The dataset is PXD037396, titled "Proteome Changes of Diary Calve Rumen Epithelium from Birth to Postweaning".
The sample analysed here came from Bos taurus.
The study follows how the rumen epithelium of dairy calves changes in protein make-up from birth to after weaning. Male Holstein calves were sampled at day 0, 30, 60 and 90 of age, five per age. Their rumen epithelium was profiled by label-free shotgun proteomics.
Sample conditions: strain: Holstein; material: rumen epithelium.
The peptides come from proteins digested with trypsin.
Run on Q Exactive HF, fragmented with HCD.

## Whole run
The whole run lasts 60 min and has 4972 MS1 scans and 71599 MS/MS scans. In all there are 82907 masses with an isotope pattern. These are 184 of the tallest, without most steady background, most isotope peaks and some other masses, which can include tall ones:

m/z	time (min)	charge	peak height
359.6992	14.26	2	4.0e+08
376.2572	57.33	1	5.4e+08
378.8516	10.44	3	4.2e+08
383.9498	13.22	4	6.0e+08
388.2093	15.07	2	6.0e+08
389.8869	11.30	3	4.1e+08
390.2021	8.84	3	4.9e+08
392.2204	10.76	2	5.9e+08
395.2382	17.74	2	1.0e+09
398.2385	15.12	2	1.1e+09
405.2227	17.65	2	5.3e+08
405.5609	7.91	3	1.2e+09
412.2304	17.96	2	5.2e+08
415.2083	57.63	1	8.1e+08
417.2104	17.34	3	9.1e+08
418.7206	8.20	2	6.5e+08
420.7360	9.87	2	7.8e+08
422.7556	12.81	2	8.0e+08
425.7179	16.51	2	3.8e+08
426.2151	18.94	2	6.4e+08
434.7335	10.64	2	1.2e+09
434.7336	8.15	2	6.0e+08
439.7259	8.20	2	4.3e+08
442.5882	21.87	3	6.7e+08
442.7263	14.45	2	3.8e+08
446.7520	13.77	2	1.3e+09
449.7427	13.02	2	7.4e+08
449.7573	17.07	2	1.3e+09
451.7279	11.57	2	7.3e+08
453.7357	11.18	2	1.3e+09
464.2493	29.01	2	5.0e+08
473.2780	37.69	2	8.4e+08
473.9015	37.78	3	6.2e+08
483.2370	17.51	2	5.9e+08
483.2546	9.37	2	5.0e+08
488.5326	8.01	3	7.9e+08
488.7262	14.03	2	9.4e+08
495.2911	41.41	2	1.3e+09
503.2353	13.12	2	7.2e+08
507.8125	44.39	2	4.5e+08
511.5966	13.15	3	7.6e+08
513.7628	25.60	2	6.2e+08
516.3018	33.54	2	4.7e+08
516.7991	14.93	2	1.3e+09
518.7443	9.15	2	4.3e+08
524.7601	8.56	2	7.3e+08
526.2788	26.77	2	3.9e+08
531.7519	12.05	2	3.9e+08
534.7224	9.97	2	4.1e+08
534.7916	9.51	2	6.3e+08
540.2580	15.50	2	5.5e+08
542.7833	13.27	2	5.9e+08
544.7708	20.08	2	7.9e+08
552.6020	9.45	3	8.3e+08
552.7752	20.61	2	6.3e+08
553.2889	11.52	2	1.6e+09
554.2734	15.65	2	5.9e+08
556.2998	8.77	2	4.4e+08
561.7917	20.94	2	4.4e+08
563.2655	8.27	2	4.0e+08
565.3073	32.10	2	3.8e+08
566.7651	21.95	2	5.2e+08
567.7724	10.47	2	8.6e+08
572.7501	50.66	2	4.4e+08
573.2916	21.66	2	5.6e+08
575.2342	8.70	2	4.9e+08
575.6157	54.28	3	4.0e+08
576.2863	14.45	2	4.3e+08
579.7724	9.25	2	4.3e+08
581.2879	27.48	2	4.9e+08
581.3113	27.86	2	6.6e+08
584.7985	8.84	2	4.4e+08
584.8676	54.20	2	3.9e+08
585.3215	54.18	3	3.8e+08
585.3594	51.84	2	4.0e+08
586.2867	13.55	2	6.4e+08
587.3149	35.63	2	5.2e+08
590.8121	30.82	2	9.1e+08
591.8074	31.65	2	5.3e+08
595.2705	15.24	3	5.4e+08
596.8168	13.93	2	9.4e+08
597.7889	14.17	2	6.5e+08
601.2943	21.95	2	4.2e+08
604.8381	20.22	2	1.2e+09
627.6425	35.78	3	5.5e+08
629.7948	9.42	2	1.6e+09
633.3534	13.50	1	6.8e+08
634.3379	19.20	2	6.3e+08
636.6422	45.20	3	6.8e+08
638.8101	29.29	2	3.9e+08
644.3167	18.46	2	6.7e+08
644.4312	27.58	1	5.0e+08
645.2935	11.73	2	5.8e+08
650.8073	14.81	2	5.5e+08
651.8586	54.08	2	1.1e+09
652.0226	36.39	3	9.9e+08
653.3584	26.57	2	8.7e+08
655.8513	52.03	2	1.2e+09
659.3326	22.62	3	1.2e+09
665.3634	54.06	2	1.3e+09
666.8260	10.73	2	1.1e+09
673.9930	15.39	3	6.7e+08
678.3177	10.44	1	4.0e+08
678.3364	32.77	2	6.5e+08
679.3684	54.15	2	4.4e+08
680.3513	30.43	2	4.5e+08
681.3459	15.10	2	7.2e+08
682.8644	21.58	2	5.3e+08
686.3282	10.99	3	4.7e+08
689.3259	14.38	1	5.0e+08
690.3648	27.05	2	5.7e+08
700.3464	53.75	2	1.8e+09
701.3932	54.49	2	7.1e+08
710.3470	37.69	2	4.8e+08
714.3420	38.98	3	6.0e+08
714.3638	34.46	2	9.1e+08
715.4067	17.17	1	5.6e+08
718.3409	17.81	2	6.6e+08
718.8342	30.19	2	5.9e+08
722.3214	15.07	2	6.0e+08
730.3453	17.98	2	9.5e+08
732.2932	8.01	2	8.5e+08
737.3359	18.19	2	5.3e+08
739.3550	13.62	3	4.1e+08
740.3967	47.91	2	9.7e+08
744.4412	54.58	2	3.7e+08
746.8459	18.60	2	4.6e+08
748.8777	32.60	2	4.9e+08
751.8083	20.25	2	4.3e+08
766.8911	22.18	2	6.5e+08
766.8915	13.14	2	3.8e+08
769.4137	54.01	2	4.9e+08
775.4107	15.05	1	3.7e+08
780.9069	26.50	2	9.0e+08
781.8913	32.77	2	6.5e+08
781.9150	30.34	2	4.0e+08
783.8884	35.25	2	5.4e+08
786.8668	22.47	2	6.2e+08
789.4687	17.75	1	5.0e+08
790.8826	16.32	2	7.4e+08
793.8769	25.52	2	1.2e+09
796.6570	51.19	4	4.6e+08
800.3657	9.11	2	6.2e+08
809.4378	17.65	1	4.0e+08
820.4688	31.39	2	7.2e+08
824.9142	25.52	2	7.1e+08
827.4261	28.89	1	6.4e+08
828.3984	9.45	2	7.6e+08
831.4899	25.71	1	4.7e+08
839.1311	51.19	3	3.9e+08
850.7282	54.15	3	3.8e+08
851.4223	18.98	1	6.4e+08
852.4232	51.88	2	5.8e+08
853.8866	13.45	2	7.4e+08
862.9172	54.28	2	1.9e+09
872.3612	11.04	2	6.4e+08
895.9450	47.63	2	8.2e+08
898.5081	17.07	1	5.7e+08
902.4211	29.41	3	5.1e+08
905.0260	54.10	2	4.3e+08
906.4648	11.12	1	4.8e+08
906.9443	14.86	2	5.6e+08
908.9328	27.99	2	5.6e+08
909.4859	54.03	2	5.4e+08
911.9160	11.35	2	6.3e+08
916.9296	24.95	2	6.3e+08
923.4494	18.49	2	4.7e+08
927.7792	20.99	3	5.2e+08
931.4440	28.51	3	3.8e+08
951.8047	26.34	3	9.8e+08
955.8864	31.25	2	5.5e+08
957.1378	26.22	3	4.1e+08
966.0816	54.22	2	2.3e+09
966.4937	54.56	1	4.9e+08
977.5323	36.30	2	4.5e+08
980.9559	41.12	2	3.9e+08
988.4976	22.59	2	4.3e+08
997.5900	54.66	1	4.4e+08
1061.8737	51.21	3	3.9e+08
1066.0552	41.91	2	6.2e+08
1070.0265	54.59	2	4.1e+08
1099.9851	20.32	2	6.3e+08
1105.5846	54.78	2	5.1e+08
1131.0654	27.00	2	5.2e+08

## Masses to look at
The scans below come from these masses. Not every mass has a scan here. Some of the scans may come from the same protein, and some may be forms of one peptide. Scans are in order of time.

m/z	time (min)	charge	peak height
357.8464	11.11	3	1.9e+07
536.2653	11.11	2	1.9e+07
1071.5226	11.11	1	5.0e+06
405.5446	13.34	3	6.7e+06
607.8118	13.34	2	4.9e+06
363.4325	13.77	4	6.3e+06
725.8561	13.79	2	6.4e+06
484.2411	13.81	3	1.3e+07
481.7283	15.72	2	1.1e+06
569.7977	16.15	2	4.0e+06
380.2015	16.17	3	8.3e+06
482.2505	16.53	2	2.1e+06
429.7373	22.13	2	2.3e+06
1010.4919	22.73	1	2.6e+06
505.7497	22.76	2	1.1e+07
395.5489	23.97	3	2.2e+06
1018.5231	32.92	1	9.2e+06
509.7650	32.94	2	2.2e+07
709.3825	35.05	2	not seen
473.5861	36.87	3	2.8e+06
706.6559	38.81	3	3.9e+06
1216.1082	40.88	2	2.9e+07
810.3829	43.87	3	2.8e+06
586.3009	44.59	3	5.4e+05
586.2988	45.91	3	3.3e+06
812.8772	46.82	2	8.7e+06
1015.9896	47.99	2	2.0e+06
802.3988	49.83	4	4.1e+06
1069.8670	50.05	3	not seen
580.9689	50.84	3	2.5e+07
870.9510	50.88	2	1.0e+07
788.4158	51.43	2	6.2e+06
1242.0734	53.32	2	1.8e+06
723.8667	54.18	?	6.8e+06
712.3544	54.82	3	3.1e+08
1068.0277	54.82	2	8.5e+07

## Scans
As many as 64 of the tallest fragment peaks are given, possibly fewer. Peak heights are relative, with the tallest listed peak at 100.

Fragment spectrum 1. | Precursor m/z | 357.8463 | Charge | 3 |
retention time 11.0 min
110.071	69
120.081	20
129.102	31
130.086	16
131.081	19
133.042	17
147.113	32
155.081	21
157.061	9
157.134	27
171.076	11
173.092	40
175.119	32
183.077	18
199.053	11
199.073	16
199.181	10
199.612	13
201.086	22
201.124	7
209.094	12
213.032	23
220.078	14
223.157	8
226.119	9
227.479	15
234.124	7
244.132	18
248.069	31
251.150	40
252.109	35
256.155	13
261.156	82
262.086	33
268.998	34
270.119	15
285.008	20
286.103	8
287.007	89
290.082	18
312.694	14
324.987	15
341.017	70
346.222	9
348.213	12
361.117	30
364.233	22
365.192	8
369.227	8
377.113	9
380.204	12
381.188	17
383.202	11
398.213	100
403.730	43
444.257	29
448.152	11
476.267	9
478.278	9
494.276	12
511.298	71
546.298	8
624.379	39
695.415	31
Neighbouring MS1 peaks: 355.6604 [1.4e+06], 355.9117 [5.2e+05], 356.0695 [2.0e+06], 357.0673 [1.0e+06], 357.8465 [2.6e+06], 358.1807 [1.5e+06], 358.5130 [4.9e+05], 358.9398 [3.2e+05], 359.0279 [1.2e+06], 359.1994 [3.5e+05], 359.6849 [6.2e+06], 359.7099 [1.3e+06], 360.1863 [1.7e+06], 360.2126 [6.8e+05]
Peak labels:
  147.113 y1
  261.156 y2
  131.081 y2^2
  398.213 y3
  199.612 y3^2
  511.298 y4
  256.155 y4^2
  624.379 y5
  312.694 y5^2
  695.415 y6
  348.213 y6^2
  248.069 b2
  377.113 b3
  448.152 b4
  129.102 y1-18
  130.086 y1-17
  244.132 y2-17
  380.204 y3-18
  381.188 y3-17
  494.276 y4-17
  403.730 y7-18^2
  220.078 a2
  173.092 EA-28 internal
  183.077 EA-18 internal
  201.086 EA internal
  223.157 LH-28 internal
  251.150 LH internal
  252.109 HN internal
  262.086 C[Carbamidomethyl]E-28 internal
  290.082 C[Carbamidomethyl]E internal
  361.117 C[Carbamidomethyl]EA internal
  364.233 LLH internal
  365.192 LHN internal
  478.278 LLHN internal
  110.071 imm H
  133.042 imm C(cam)
Potential peptides:
1. SC[Carbamidomethyl]EALLHNK (confident)
Protein: UDP-glucuronosyltransferase (UGT1A6, F6RHS8)

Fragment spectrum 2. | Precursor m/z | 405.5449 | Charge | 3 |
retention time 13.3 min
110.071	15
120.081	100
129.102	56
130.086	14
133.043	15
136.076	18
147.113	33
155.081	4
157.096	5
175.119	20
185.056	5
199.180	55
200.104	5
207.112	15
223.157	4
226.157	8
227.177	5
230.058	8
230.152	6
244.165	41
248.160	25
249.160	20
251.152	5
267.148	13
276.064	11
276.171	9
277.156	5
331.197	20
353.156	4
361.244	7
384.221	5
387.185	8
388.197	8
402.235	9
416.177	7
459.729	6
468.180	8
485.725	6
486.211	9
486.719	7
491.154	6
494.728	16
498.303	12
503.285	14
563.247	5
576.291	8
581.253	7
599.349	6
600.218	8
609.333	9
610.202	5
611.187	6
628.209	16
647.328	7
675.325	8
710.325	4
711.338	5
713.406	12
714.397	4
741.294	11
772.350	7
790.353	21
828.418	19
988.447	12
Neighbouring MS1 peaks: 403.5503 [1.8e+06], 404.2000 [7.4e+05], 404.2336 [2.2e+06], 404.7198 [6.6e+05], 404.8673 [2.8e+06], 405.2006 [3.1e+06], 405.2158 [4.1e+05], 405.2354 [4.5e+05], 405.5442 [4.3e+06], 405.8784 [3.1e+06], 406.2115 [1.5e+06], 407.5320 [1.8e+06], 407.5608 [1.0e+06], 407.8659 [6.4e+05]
Peak labels:
  147.113 y1
  248.160 y2
  361.244 y3
  498.303 y4
  599.349 y5
  828.418 y7
  988.447 y8
  494.728 y8^2
  227.177 b2
  129.102 y1-18
  130.086 y1-17
  230.152 y2-18
  485.725 y8-18^2
  486.211 y8-17^2
  199.180 a2
  353.156 NTH internal
  468.180 DNTH internal
  491.154 C[Carbamidomethyl]DNT internal
  110.071 imm H
  133.043 imm C(cam)
Potential peptides:
1. LIC[Carbamidomethyl]DNTHITK (confident)
Protein: Lactoperoxidase (LPO, P80025)

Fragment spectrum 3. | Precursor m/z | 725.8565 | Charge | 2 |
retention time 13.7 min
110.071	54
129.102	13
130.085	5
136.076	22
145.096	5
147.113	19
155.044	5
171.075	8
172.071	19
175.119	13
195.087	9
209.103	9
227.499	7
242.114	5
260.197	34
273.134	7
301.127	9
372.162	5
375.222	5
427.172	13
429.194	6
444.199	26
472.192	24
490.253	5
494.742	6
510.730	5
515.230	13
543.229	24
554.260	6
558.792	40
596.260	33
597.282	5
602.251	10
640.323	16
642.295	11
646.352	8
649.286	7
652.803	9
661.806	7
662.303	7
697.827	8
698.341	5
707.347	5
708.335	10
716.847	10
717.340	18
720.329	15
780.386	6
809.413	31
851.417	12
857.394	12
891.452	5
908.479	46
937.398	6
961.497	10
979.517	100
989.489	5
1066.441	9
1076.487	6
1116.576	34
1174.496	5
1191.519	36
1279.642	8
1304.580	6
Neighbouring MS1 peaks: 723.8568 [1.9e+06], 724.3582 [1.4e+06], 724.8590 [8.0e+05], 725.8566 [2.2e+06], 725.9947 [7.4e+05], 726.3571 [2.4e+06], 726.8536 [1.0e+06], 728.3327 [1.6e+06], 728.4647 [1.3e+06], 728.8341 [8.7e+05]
Peak labels:
  147.113 y1
  260.197 y2
  375.222 y3
  490.253 y4
  646.352 y5
  809.413 y6
  908.479 y7
  979.517 y8
  1116.576 y9
  558.792 y9^2
  1279.642 y10
  640.323 y10^2
  172.071 b2
  472.192 b4
  543.229 b5
  642.295 b6
  1076.487 b9
  1191.519 b10
  596.260 b10^2
  652.803 b11^2
  129.102 y1-18
  130.085 y1-17
  891.452 y7-17
  961.497 y8-18
  155.044 b2-17
  1174.496 b10-17
  444.199 a4
  716.847 p-18^2
  717.340 p-17^2
  209.103 HA internal
  273.134 YH-28 internal
  301.127 YH internal
  110.071 imm H
  136.076 imm Y
Potential peptides:
1. GNYHAVYRDDLK (confident)
Protein: Protein S100-A8 (S100A8, P28782)

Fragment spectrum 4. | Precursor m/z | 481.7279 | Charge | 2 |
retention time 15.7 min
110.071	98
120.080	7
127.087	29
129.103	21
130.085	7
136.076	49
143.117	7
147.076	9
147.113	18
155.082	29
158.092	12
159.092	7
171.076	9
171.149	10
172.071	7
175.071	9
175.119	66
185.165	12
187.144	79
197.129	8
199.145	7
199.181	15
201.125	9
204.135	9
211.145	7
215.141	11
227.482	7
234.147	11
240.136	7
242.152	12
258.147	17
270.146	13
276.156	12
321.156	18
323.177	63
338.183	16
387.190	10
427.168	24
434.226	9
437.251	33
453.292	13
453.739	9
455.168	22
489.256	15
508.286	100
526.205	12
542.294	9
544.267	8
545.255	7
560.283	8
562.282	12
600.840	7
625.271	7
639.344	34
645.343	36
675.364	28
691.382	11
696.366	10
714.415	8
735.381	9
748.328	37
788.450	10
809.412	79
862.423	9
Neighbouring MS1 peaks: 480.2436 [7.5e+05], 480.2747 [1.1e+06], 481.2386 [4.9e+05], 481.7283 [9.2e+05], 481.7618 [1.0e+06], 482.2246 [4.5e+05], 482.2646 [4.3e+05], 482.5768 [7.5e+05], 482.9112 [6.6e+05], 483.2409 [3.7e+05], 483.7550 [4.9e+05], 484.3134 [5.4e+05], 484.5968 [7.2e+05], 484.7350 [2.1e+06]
Peak labels:
  175.119 y1
  338.183 y2
  437.251 y3
  508.286 y4
  645.343 y5
  323.177 y5^2
  455.168 b4
  526.205 b5
  625.271 b6
  158.092 y1-17
  321.156 y2-17
  110.071 imm H
  136.076 imm Y
Potential peptides:
1. GN[Ammonia-loss]YHAVYR (possible)
Protein: Protein S100-A8 (S100A8, P28782), if the peptide is right

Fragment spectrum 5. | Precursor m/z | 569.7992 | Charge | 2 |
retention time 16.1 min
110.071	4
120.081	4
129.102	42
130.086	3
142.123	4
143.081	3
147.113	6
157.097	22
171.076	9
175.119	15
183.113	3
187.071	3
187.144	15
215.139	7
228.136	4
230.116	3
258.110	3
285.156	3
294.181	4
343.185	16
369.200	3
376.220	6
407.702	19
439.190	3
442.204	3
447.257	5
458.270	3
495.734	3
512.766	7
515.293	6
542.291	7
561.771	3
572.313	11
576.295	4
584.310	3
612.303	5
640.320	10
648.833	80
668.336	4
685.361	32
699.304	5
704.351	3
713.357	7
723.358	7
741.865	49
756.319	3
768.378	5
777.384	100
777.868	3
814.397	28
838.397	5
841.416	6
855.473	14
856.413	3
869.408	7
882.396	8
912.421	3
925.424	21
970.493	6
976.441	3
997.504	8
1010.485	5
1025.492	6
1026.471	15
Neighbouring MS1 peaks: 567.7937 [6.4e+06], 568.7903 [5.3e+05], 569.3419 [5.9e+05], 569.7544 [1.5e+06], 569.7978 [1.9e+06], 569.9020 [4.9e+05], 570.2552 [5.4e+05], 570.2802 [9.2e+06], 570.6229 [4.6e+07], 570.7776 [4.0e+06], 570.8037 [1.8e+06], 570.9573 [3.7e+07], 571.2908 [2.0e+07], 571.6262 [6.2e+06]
Peak labels:
  147.113 y1
  294.181 y2
  882.396 y7
  1010.485 y8
  129.102 y1-18
  130.086 y1-17
  120.081 imm F
Potential peptides:
1. KKDADTWFK (probable)
Protein: Protein S100-A8 (S100A8, P28782)

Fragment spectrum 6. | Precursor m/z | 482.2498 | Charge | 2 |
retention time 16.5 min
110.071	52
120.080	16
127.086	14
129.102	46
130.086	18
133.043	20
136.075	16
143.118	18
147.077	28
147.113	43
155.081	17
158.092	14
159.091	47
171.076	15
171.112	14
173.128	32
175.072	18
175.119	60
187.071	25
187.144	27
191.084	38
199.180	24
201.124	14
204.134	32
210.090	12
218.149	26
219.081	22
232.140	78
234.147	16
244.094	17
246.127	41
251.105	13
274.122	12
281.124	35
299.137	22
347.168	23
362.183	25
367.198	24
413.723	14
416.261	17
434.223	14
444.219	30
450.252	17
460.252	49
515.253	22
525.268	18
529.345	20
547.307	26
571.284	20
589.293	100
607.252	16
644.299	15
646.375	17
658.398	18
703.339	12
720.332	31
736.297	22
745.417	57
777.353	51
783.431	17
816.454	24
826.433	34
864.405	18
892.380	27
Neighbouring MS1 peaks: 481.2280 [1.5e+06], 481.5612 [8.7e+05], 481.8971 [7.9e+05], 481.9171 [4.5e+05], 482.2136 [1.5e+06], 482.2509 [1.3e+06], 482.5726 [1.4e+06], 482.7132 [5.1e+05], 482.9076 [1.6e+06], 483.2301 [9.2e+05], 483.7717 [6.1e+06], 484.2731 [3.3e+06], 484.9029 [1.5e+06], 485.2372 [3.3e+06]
Peak labels:
  175.119 y1
  416.261 y3
  529.345 y4
  658.398 y5
  745.417 y6
  816.454 y7
  219.081 b2
  158.092 y1-17
  155.081 b2-64
  191.084 a2
  450.252 p-64^2
Potential peptides:
1. M[Oxidation]ASELLQR (confident)
Protein: UDP-glucuronosyltransferase (UGT1A6, F6RHS8)

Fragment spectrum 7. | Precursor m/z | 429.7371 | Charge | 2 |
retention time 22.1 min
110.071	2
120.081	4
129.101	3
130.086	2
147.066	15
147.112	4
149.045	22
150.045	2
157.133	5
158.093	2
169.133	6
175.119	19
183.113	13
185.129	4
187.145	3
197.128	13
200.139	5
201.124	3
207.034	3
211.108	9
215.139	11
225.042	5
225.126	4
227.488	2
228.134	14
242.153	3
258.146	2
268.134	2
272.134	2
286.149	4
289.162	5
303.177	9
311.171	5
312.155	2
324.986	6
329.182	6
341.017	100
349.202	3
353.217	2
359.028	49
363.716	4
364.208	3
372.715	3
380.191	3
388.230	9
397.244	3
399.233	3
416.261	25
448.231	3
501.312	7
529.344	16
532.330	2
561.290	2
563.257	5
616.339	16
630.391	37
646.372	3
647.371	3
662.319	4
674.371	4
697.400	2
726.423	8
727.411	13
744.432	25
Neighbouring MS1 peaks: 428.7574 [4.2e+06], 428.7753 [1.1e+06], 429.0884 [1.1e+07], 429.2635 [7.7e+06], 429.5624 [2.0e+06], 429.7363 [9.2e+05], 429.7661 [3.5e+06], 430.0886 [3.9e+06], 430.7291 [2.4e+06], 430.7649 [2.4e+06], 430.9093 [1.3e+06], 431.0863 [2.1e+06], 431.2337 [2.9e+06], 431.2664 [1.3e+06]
Peak labels:
  175.119 y1
  289.162 y2
  388.230 y3
  501.312 y4
  616.339 y5
  158.093 y1-17
  272.134 y2-17
  225.126 b2-18
  215.139 a2
Potential peptides:
1. EIDLVNR (probable)
Protein: Caveolin-1 (CAV1, P79132) (or a close relative)
Probably mixed in: LNTLLQR [z=2] - b2 228.134, y2 303.177, b3 329.182, y3 416.261, y4 529.344, y5 630.391, y6 744.432

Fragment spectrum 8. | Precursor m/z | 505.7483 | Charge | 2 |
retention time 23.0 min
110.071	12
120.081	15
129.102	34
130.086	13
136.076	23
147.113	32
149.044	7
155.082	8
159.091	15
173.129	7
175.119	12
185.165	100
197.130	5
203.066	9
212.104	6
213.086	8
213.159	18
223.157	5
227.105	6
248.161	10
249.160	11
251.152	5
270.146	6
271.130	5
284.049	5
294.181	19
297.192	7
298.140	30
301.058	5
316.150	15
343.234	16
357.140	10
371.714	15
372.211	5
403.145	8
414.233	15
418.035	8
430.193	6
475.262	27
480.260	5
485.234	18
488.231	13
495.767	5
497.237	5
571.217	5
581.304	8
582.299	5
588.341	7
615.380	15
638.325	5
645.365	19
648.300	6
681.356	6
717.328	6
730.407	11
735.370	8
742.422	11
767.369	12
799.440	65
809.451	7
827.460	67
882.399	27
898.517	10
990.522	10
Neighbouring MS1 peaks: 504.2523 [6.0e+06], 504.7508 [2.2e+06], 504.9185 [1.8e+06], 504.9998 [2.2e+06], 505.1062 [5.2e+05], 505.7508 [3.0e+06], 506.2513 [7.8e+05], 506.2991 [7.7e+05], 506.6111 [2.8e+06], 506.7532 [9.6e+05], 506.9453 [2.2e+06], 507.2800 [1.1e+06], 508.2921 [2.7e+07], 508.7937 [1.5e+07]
Compared with scan 5, the neutral mass is about 128.10 Da lighter. Shared peaks include scan 5's y1, y2 and y7.
Peak labels:
  147.113 y1
  294.181 y2
  480.260 y3
  581.304 y4
  767.369 y6
  882.399 y7
  430.193 b4
  717.328 b6
  129.102 y1-18
  130.086 y1-17
  227.105 b2-17
  298.140 b3-17
  497.237 p-17^2
  403.145 DADT internal
  120.081 imm F
  159.091 imm W
Potential peptides:
1. KDADTWFK (confident)
Protein: Protein S100-A8 (S100A8, P28782)
Probably mixed in: IVGPGLGSGVR [z=2] - y1 175.119, b2 213.159, y5 475.262, y7 645.365, y8 742.422, y9 799.440

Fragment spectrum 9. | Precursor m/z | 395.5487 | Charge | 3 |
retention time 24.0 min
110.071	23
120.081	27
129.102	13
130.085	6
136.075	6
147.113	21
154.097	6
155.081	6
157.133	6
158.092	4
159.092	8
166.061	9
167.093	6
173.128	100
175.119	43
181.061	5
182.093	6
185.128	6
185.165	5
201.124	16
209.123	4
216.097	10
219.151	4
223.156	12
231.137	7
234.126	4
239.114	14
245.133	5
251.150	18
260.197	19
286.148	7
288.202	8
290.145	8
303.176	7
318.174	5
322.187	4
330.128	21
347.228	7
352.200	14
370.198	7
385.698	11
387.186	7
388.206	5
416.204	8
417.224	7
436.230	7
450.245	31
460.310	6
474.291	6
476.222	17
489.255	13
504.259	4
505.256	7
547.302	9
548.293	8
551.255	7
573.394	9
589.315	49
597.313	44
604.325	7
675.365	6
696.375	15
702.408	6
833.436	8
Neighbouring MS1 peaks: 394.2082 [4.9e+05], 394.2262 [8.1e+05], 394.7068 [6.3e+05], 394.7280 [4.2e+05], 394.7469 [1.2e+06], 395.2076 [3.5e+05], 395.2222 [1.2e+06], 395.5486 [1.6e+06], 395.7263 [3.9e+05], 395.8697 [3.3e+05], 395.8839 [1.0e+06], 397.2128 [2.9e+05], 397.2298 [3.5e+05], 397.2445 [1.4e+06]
Peak labels:
  175.119 y1
  303.176 y2
  450.245 y3
  597.313 y4
  696.375 y5
  833.436 y6
  417.224 y6^2
  239.114 b2
  352.200 b3
  489.255 b4
  245.133 b4^2
  158.092 y1-17
  286.148 y2-17
  388.206 HIH internal
  110.071 imm H
  120.081 imm F
Potential peptides:
1. THIHVFFQR (confident)
Protein: UDP-glucuronosyltransferase (UGT1A6, F6RHS8)

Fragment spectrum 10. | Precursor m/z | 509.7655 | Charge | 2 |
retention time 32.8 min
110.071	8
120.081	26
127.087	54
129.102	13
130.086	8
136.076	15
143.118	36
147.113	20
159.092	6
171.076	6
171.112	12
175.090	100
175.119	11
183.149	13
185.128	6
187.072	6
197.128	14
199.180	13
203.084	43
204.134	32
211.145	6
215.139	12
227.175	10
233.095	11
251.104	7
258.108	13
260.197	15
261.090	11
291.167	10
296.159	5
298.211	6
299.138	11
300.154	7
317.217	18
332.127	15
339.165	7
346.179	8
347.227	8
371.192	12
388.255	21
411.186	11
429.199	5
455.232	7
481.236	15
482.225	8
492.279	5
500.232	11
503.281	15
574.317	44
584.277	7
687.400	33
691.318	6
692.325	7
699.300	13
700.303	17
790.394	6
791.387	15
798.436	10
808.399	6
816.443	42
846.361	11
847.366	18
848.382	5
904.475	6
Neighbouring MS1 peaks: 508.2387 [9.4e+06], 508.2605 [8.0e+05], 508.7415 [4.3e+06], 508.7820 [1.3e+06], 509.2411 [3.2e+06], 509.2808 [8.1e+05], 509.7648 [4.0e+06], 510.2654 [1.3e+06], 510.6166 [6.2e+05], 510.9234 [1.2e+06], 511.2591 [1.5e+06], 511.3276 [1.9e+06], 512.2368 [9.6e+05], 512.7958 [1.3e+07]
Peak labels:
  147.113 y1
  204.134 y2
  317.217 y3
  388.255 y4
  503.281 y5
  574.317 y6
  687.400 y7
  816.443 y8
  203.084 b2
  332.127 b3
  129.102 y1-18
  130.086 y1-17
  798.436 y8-18
  175.090 a2
  143.118 LG-28 internal
  171.112 LG internal
  185.128 IA internal
  187.072 AD internal
  233.095 ME-28 internal
  258.108 ADA internal
  261.090 ME internal
  300.154 IAD internal
  371.192 IADA internal
  429.199 EIAD internal
Potential peptides:
1. AMEIADALGK (confident)
Protein: UDP-glucuronosyltransferase (UGT1A6, F6RHS8)

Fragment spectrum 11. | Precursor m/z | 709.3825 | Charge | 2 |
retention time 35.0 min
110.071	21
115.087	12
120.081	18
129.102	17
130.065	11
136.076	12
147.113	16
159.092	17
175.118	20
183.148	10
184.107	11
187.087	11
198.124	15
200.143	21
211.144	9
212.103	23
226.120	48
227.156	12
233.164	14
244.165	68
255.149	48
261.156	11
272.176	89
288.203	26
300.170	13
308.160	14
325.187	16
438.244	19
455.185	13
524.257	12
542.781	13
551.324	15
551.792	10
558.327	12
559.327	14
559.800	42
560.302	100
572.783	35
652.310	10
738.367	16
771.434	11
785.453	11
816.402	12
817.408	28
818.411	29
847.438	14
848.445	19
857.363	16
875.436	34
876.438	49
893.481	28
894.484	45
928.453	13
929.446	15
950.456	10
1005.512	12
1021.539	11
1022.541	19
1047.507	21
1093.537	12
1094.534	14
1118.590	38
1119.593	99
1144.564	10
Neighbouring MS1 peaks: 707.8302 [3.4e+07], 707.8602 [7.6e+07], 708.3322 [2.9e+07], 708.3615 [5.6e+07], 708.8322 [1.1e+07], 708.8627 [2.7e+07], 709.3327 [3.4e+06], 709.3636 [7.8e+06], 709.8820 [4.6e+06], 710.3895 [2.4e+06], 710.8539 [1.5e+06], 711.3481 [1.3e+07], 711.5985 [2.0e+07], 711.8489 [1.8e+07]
Peak labels:
  147.113 y1
  244.165 y2
  438.244 y4
  551.324 y5
  893.481 y8
  1021.539 y9
  1118.590 y10
  559.800 y10^2
  300.170 b2
  129.102 y1-18
  272.176 a2
  455.185 PQND internal
  110.071 imm H
  159.092 imm W
Potential peptides:
1. WLPQNDLLGHPK (likely)
2. WIPQNDLLGHPK (unlikely)
The I/L forms fit the peaks equally well.
Protein: UDP-glucuronosyltransferase (UGT1A6, F6RHS8)

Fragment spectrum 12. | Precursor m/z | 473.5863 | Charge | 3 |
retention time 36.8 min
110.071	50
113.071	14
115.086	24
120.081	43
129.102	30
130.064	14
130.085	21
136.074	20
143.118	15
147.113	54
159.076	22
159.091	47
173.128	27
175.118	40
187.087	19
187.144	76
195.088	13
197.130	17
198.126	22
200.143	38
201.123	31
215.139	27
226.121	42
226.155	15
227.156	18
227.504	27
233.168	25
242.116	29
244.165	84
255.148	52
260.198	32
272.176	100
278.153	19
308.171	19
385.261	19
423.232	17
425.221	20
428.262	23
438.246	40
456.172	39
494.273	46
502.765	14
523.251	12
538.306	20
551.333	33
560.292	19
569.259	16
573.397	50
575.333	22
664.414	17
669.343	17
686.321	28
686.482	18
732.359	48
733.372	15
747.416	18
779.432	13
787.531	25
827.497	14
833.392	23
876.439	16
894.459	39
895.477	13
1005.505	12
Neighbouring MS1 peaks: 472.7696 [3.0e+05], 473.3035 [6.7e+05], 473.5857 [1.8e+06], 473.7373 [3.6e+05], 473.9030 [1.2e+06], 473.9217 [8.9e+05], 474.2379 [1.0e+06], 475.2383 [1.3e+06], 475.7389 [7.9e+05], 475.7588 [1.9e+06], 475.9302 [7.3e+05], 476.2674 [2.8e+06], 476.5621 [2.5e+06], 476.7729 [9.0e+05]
Peak labels:
  147.113 y1
  244.165 y2
  438.246 y4
  551.333 y5
  664.414 y6
  894.459 y8
  560.292 y10^2
  129.102 y1-18
  130.085 y1-17
  226.155 y2-18
  1005.505 y9-17
  502.765 y9-18^2
  272.176 a2
  308.171 LGH internal
  456.172 PQN[Deamidated]D internal
  569.259 PQN[Deamidated]DL internal
  110.071 imm H
  159.091 imm W
Potential peptides:
1. WLPQN[Deamidated]DLLGHPK (likely)
2. WIPQN[Deamidated]DLLGHPK (unlikely)
The I/L forms fit the peaks equally well.
Protein: UDP-glucuronosyltransferase (UGT1A6, F6RHS8)

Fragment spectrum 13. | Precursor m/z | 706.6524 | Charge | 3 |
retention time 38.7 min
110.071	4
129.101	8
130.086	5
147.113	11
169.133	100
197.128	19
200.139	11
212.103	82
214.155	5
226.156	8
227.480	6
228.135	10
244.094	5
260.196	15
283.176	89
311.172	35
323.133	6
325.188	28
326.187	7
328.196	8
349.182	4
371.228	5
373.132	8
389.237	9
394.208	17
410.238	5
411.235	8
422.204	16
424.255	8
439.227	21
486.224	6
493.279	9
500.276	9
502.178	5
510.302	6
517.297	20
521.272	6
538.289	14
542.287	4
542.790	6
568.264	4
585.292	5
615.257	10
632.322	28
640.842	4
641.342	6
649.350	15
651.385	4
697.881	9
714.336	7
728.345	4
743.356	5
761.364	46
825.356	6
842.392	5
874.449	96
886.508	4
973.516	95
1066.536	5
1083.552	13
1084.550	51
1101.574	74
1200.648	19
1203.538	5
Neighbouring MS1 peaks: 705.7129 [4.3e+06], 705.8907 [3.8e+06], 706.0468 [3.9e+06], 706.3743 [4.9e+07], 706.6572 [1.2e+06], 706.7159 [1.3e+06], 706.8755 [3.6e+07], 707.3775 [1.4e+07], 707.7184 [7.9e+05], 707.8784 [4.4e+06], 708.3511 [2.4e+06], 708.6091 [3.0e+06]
Peak labels: no ion series assigned
Potential peptides: not identified
Seems to contain ions of: GGPVQVLEDQELK [z=2] - y1 147.113, b3 212.103, y2 260.196, b4 311.172, y3 389.237, b5 439.227, y4 517.297, y5 632.322, b7 651.385, y6 761.364, y7 874.449, y8 973.516, y9 1101.574, y10 1200.648

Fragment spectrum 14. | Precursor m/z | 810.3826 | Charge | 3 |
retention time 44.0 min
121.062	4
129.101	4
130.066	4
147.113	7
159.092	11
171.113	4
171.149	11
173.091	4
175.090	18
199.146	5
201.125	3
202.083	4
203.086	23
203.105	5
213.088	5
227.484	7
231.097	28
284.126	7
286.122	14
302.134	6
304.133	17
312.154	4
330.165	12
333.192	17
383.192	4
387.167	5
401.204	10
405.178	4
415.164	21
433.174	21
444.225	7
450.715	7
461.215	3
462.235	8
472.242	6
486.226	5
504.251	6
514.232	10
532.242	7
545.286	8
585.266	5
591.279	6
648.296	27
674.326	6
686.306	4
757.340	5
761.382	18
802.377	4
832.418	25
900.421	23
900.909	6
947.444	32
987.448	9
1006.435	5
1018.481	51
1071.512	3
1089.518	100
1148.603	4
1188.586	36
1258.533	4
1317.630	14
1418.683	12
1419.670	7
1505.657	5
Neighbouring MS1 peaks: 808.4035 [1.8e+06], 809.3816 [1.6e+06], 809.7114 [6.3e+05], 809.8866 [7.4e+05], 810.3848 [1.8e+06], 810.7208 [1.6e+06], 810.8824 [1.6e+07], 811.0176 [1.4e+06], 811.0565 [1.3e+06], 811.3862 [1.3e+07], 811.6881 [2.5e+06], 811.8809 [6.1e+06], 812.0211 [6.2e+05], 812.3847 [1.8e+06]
Peak labels:
  147.113 y1
  461.215 y4
  1006.435 y8
  802.377 y13^2
  900.421 y15^2
  199.146 b2
  129.101 y1-18
  387.167 y3-17
  383.192 b4-17
  171.149 a2
  159.092 imm W
Potential peptides:
1. VVNSETPVVVDFHAQWC[Carbamidomethyl]GPC[Carbamidomethyl]K (probable)
Protein: Thioredoxin, mitochondrial (TXN2, Q95108)
Probably mixed in: MATEVAADALGEEWK [z=2] - b2 203.086, b3 304.133, y2 333.192, b4 433.174, y3 462.235, y4 591.279, b7 674.326, y6 761.382, y12 1317.630, y13 1418.683

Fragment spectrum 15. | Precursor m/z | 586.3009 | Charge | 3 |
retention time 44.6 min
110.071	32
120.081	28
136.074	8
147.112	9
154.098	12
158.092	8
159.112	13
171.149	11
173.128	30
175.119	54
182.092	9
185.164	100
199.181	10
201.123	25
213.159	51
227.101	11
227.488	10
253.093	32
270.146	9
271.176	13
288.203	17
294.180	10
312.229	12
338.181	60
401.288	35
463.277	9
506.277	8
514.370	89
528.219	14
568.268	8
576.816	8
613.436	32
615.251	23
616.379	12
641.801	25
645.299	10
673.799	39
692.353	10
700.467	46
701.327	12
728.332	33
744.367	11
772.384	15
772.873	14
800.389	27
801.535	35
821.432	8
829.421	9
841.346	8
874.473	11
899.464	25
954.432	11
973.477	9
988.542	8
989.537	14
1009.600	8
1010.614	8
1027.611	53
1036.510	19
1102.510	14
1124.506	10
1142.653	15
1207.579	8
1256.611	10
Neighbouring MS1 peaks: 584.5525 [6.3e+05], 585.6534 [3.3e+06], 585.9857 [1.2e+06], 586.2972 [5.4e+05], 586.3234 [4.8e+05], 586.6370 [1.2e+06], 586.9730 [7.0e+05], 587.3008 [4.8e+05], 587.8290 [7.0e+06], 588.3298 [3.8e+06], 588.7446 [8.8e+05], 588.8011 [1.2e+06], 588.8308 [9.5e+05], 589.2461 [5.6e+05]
Peak labels:
  175.119 y1
  506.277 y4
  692.353 y5
  829.421 y6
  973.477 y8
  1102.510 y9
  673.799 y11^2
  772.873 y13^2
  213.159 b2
  312.229 b3
  158.092 y1-17
  641.801 y11-64^2
  185.164 a2
  110.071 imm H
Potential peptides:
1. VLVVPM[Oxidation]EGSHWLSMR (confident)
Protein: UDP-glucuronosyltransferase (UGT1A6, F6RHS8)
Probably mixed in: LSFQHDPETSVLILR [z=3] - b2 201.123, y2 288.203, y3 401.288, y4 514.370, b6 728.332, b8 954.432, y9 1027.611

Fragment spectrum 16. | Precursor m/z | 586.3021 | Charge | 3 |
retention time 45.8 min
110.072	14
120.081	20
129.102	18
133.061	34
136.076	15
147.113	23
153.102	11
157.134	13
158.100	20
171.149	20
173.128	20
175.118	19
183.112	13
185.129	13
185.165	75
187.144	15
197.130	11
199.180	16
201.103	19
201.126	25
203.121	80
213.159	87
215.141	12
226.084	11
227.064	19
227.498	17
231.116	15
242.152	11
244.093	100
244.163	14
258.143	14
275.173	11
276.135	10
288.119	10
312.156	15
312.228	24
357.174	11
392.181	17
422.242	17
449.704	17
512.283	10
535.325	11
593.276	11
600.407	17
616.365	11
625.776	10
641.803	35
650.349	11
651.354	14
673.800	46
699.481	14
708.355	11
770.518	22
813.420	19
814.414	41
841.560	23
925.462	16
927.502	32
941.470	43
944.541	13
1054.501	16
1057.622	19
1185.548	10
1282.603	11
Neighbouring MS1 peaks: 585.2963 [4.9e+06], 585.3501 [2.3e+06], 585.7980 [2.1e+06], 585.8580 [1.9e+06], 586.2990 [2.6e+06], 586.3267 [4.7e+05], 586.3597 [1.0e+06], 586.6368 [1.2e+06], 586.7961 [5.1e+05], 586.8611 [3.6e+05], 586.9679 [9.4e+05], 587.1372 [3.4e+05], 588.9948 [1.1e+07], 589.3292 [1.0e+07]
The same precursor as scan 15. A modification may sit on another residue here, which would move the fragments between the two sites. Recurring here: scan 15's b2, b3, y1 and y11^2.
Peak labels:
  175.118 y1
  708.355 y5
  673.800 y11^2
  213.159 b2
  312.228 b3
  925.462 y8-64
  1054.501 y9-64
  1185.548 y10-64
  1282.603 y11-64
  641.803 y11-64^2
  185.165 a2
  110.072 imm H
Potential peptides:
1. VLVVPMEGSHWLSM[Oxidation]R (likely)
2. VLVVPM[Oxidation]EGSHWLSMR (unlikely)
Too few site-determining ions to place the modification firmly.
Protein: UDP-glucuronosyltransferase (UGT1A6, F6RHS8)
Probably mixed in: DQIYDIFQK [z=2] - y1 147.113, b2 244.093, y2 275.173, b3 357.174, y3 422.242, y4 535.325, y5 650.349

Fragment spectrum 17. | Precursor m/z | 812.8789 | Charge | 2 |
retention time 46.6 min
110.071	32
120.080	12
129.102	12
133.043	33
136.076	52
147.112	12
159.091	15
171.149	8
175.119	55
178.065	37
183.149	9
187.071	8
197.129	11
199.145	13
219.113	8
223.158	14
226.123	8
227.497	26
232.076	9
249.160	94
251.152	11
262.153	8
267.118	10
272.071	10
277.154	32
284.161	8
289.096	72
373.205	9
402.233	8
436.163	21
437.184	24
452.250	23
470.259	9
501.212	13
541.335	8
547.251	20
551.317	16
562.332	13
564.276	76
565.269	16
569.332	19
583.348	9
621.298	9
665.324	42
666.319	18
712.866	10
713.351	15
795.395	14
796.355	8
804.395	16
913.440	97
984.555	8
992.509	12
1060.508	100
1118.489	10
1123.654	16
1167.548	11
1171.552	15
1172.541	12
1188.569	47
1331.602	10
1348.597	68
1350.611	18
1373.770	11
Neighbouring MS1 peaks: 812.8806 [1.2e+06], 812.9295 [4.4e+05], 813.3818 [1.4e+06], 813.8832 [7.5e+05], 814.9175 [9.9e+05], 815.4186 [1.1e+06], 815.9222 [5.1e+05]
Peak labels:
  175.119 y1
  564.276 y4
  665.324 y5
  913.440 y7
  1060.508 y8
  1188.569 y9
  1348.597 y10
  277.154 b2
  437.184 b3
  547.251 y4-17
  249.160 a2
  289.096 C[Carbamidomethyl]Q internal
  436.163 C[Carbamidomethyl]QF internal
  120.080 imm F
  133.043 imm C(cam)
  136.076 imm Y
Potential peptides:
1. YIC[Carbamidomethyl]QFTFTPYER (confident)
Protein: UDP-glucuronosyltransferase (UGT1A6, F6RHS8)

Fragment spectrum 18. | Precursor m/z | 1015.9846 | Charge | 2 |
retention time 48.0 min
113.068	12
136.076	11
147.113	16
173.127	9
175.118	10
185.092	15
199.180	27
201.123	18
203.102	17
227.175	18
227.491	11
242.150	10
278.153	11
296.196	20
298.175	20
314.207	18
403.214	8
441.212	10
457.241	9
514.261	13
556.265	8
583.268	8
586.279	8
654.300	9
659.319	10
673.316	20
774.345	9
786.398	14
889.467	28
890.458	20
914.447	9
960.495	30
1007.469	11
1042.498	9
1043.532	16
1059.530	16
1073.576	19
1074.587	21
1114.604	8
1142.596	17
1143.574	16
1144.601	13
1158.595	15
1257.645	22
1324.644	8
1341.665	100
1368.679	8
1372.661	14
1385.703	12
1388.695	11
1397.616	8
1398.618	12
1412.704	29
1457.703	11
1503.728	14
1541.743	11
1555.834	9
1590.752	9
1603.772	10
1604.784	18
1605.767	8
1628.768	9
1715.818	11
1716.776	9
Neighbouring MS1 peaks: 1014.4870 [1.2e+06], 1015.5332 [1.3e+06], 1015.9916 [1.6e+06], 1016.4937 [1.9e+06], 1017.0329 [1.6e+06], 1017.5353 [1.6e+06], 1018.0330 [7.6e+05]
Peak labels:
  147.113 y1
  457.241 y3
  586.279 y4
  673.316 y5
  786.398 y6
  914.447 y7
  1143.574 y9
  1341.665 y11
  1412.704 y12
  1541.743 y13
  1628.768 y14
  1715.818 y15
  203.102 b2
  403.214 b4
  1324.644 y11-17
  185.092 b2-18
  298.175 b3-18
  1007.469 p-17^2
  136.076 imm Y
Potential peptides:
1. TTLSSEAPTTQQLSEYFK (probable)
Protein: Lactoperoxidase (LPO, P80025)
Probably mixed in: LISLTDENALAGNEELTVK [z=2] - b2 227.175, b3 314.207, y9 960.495, y10 1073.576, y15 1603.772

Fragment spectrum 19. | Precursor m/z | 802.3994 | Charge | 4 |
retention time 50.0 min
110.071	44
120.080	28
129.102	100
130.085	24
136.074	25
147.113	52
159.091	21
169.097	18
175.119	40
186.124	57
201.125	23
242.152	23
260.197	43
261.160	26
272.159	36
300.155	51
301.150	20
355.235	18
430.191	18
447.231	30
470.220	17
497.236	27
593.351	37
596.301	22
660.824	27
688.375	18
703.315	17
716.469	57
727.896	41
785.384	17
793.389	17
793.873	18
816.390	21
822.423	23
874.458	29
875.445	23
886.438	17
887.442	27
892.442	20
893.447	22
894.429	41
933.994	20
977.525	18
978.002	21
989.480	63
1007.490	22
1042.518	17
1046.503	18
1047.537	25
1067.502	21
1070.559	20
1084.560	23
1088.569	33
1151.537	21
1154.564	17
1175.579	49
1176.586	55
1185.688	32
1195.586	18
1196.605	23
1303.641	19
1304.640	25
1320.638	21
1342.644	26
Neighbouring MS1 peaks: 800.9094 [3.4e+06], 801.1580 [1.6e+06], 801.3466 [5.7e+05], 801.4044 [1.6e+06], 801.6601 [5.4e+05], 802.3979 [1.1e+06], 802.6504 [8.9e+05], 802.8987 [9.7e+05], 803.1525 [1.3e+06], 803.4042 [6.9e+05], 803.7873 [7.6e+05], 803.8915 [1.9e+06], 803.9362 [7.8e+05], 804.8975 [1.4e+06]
Peak labels:
  147.113 y1
  260.197 y2
  716.469 y6
  1185.688 y10
  593.351 y10^2
  727.896 y13^2
  933.994 y17^2
  1070.559 y19^2
  186.124 b2
  301.150 b3
  430.191 b4
  703.315 b7
  816.390 b8
  1067.502 b11
  129.102 y1-18
  130.085 y1-17
  169.097 b2-17
  242.152 AIG internal
  110.071 imm H
  120.080 imm F
  159.091 imm W
Potential peptides:
1. GKDEAMAIGGHWSPSLDGPDPEKDPFVLIK (probable)
Protein: Cell division cycle and apoptosis regulator protein 1 (CCAR1, Q17R04)

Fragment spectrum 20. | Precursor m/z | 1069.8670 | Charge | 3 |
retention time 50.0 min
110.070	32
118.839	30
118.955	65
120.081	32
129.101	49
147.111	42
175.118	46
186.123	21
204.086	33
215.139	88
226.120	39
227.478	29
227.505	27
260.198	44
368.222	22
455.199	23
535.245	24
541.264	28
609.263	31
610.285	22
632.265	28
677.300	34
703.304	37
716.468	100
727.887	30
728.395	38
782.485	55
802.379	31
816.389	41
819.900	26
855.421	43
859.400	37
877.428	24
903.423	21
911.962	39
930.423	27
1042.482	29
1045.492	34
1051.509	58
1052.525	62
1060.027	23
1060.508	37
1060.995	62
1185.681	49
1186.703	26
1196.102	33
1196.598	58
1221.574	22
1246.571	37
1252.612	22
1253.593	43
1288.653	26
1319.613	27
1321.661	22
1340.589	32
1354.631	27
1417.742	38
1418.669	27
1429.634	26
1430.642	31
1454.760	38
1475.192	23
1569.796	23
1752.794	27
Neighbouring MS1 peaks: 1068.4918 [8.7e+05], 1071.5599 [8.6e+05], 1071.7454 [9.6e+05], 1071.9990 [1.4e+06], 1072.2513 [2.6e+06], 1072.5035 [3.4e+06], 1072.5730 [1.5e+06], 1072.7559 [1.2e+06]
Peak labels:
  147.111 y1
  260.198 y2
  716.468 y6
  1185.681 y10
  1454.760 y13
  727.887 y13^2
  1569.796 y14
  1196.102 y22^2
  186.123 b2
  632.265 b6
  703.304 b7
  816.389 b8
  930.423 b10
  1253.593 b12
  1340.589 b13
  1752.794 b17
  129.101 y1-18
  110.070 imm H
  120.081 imm F
  1196.598 y22^2 isotope
Potential peptides:
1. GKDEAMAIGGHWSPSLDGPDPEKDPFVLIK isolated at M+1 (probable)
Protein: Cell division cycle and apoptosis regulator protein 1 (CCAR1, Q17R04)

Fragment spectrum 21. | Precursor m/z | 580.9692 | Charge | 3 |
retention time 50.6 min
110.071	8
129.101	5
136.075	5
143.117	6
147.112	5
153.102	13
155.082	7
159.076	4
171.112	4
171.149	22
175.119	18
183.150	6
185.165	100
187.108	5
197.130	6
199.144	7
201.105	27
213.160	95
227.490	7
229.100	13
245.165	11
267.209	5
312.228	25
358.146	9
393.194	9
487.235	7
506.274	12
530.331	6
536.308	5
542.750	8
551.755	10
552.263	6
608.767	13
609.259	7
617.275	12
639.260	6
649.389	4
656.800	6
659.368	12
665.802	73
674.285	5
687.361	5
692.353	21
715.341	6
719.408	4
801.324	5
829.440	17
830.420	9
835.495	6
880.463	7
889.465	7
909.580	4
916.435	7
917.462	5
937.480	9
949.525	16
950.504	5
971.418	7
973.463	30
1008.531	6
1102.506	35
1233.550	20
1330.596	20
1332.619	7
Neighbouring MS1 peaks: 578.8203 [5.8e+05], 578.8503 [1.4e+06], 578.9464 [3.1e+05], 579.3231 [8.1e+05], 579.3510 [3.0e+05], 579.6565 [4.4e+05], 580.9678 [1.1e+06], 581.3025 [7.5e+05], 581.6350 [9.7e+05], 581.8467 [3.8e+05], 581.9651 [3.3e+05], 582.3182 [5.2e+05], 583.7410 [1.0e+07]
Against scan 15, the neutral mass is about 16.00 Da lighter. The peaks in common include scan 15's b2, b3, y1, y4, y5, y8 and y9. Moved by the same mass, divided by the ion's charge: scan 15's y11^2 to 665.802.
Peak labels:
  175.119 y1
  393.194 y3
  506.274 y4
  692.353 y5
  916.435 y7
  973.463 y8
  487.235 y8^2
  1102.506 y9
  551.755 y9^2
  1233.550 y10
  617.275 y10^2
  1330.596 y11
  665.802 y11^2
  715.341 y12^2
  213.160 b2
  312.228 b3
  542.750 y9-18^2
  608.767 y10-17^2
  656.800 y11-18^2
  185.165 a2
  171.149 VV-28 internal
  197.130 VP internal
  199.144 VV internal
  201.105 PM-28 internal
  229.100 PM internal
  110.071 imm H
Potential peptides:
1. VLVVPMEGSHWLSMR (confident)
Protein: UDP-glucuronosyltransferase (UGT1A6, F6RHS8)

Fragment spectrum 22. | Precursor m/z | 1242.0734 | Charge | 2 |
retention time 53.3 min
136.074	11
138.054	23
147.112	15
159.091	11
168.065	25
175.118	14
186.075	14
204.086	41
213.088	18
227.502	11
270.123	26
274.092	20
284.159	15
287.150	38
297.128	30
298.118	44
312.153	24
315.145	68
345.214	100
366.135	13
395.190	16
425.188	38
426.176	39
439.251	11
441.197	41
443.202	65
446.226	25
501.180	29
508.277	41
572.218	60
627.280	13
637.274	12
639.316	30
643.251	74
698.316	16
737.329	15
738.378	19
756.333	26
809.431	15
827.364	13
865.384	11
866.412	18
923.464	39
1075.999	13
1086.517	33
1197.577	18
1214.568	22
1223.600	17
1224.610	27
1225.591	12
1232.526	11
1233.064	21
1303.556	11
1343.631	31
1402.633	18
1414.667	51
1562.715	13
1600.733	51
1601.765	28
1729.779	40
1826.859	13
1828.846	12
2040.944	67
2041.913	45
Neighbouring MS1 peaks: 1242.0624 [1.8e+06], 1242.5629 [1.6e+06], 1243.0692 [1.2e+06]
Peak labels:
  147.112 y1
  345.214 y3
  508.277 y4
  639.316 y5
  738.378 y6
  809.431 y7
  923.464 y9
  1086.517 y10
  1214.568 y11
  1343.631 y12
  1414.667 y13
  1600.733 y14
  1729.779 y15
  865.384 y15^2
  1828.846 y16
  2040.944 y18
  315.145 b2
  443.202 b3
  1197.577 y11-17
  1075.999 y19-18^2
  298.118 b2-17
  425.188 b3-18
  426.176 b3-17
  637.274 b5-18
  737.329 b6-17
  287.150 a2
  1233.064 p-18^2
  213.088 PD internal
  312.153 PDV internal
  441.197 PDVE internal
  627.280 PDVEW internal
  698.316 PDVEWA internal
  136.074 imm Y
  159.091 imm W
Potential peptides:
1. QWQPDVEWAEQYGGAVMYPTK (confident)
Protein: NADH dehydrogenase [ubiquinone] iron-sulfur protein 2, mitochondrial (NDUFS2, P17694)

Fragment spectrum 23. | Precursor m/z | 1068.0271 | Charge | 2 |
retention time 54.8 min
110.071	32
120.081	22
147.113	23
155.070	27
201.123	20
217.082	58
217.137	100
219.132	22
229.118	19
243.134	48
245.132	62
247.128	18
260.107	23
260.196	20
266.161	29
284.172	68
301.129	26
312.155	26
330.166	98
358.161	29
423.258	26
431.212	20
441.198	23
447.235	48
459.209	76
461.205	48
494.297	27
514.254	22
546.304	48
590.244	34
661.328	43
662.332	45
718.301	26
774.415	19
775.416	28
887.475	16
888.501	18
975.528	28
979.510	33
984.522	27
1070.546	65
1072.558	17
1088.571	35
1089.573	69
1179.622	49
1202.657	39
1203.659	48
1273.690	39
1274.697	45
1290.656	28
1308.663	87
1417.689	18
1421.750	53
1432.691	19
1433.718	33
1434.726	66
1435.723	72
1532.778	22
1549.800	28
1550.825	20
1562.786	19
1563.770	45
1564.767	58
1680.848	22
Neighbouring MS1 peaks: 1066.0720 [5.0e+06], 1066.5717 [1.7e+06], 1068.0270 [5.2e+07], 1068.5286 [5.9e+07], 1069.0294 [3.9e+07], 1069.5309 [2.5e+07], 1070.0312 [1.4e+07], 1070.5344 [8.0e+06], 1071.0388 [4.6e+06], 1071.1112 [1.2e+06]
Peak labels:
  147.113 y1
  284.172 y2
  447.235 y3
  546.304 y4
  661.328 y5
  774.415 y6
  1088.571 y9
  245.132 b2
  461.205 b4
  266.161 y2-18
  217.137 a2
  312.155 LTD-18 internal
  330.166 LTD internal
  358.161 DLE internal
  459.209 TDLE internal
  110.071 imm H
Potential peptides:
1. MLTDLEC[Carbamidomethyl]AINSLIDVYHK (confident)
Protein: Protein S100-A8 (S100A8, P28782)

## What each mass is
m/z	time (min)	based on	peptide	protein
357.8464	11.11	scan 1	SC[Carbamidomethyl]EALLHNK	UGT1A6
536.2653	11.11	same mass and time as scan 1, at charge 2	SC[Carbamidomethyl]EALLHNK	UGT1A6
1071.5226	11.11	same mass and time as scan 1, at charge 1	SC[Carbamidomethyl]EALLHNK	UGT1A6
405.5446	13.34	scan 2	LIC[Carbamidomethyl]DNTHITK	LPO
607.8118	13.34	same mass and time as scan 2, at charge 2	LIC[Carbamidomethyl]DNTHITK	LPO
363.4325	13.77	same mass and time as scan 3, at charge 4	GNYHAVYRDDLK	S100A8
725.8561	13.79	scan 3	GNYHAVYRDDLK	S100A8
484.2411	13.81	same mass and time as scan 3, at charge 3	GNYHAVYRDDLK	S100A8
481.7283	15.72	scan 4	GN[Ammonia-loss]YHAVYR (uncertain)	S100A8, if the peptide is right
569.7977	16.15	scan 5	KKDADTWFK	S100A8
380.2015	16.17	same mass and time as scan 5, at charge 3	KKDADTWFK	S100A8
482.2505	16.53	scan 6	M[Oxidation]ASELLQR	UGT1A6
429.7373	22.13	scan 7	EIDLVNR	CAV1 (or a close relative)
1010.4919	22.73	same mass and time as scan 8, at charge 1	KDADTWFK	S100A8
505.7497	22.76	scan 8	KDADTWFK	S100A8
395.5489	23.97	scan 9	THIHVFFQR	UGT1A6
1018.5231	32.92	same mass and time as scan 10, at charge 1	AMEIADALGK	UGT1A6
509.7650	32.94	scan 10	AMEIADALGK	UGT1A6
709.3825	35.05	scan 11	WLPQNDLLGHPK (I or L uncertain)	UGT1A6
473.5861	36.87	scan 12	WLPQN[Deamidated]DLLGHPK (I or L uncertain)	UGT1A6
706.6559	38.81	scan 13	unassigned	-
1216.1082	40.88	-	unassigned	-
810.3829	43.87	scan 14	VVNSETPVVVDFHAQWC[Carbamidomethyl]GPC[Carbamidomethyl]K	TXN2
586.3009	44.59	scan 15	VLVVPM[Oxidation]EGSHWLSMR	UGT1A6
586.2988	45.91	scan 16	VLVVPMEGSHWLSM[Oxidation]R (site uncertain)	UGT1A6
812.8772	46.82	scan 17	YIC[Carbamidomethyl]QFTFTPYER	UGT1A6
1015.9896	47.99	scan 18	TTLSSEAPTTQQLSEYFK	LPO
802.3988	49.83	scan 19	GKDEAMAIGGHWSPSLDGPDPEKDPFVLIK	CCAR1
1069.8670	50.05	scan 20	GKDEAMAIGGHWSPSLDGPDPEKDPFVLIK isolated at M+1	CCAR1
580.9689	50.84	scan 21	VLVVPMEGSHWLSMR	UGT1A6
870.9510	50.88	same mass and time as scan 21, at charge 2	VLVVPMEGSHWLSMR	UGT1A6
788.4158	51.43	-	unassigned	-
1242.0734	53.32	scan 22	QWQPDVEWAEQYGGAVMYPTK	NDUFS2
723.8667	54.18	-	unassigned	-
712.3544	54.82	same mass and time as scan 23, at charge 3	MLTDLEC[Carbamidomethyl]AINSLIDVYHK	S100A8
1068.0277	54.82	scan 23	MLTDLEC[Carbamidomethyl]AINSLIDVYHK	S100A8

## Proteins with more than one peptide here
- Scans 1, 6, 9, 10, 11, 12, 15, 16, 17 and 21: 7 peptides of UDP-glucuronosyltransferase (UGT1A6, F6RHS8). These scans cover residues 30-44, 94-102, 126-134, 221-240, 319-328 and 354-365 of its 533 residues.
- Scans 2 and 18: 2 peptides of Lactoperoxidase (LPO, P80025). These scans cover residues 58-75 and 669-678 of its 712 residues.
- Scans 3, 5, 8 and 23: 4 peptides of Protein S100-A8 (S100A8, P28782). These scans cover residues 1-18, 24-35 and 48-56 of its 89 residues. Scan 4 may belong here too.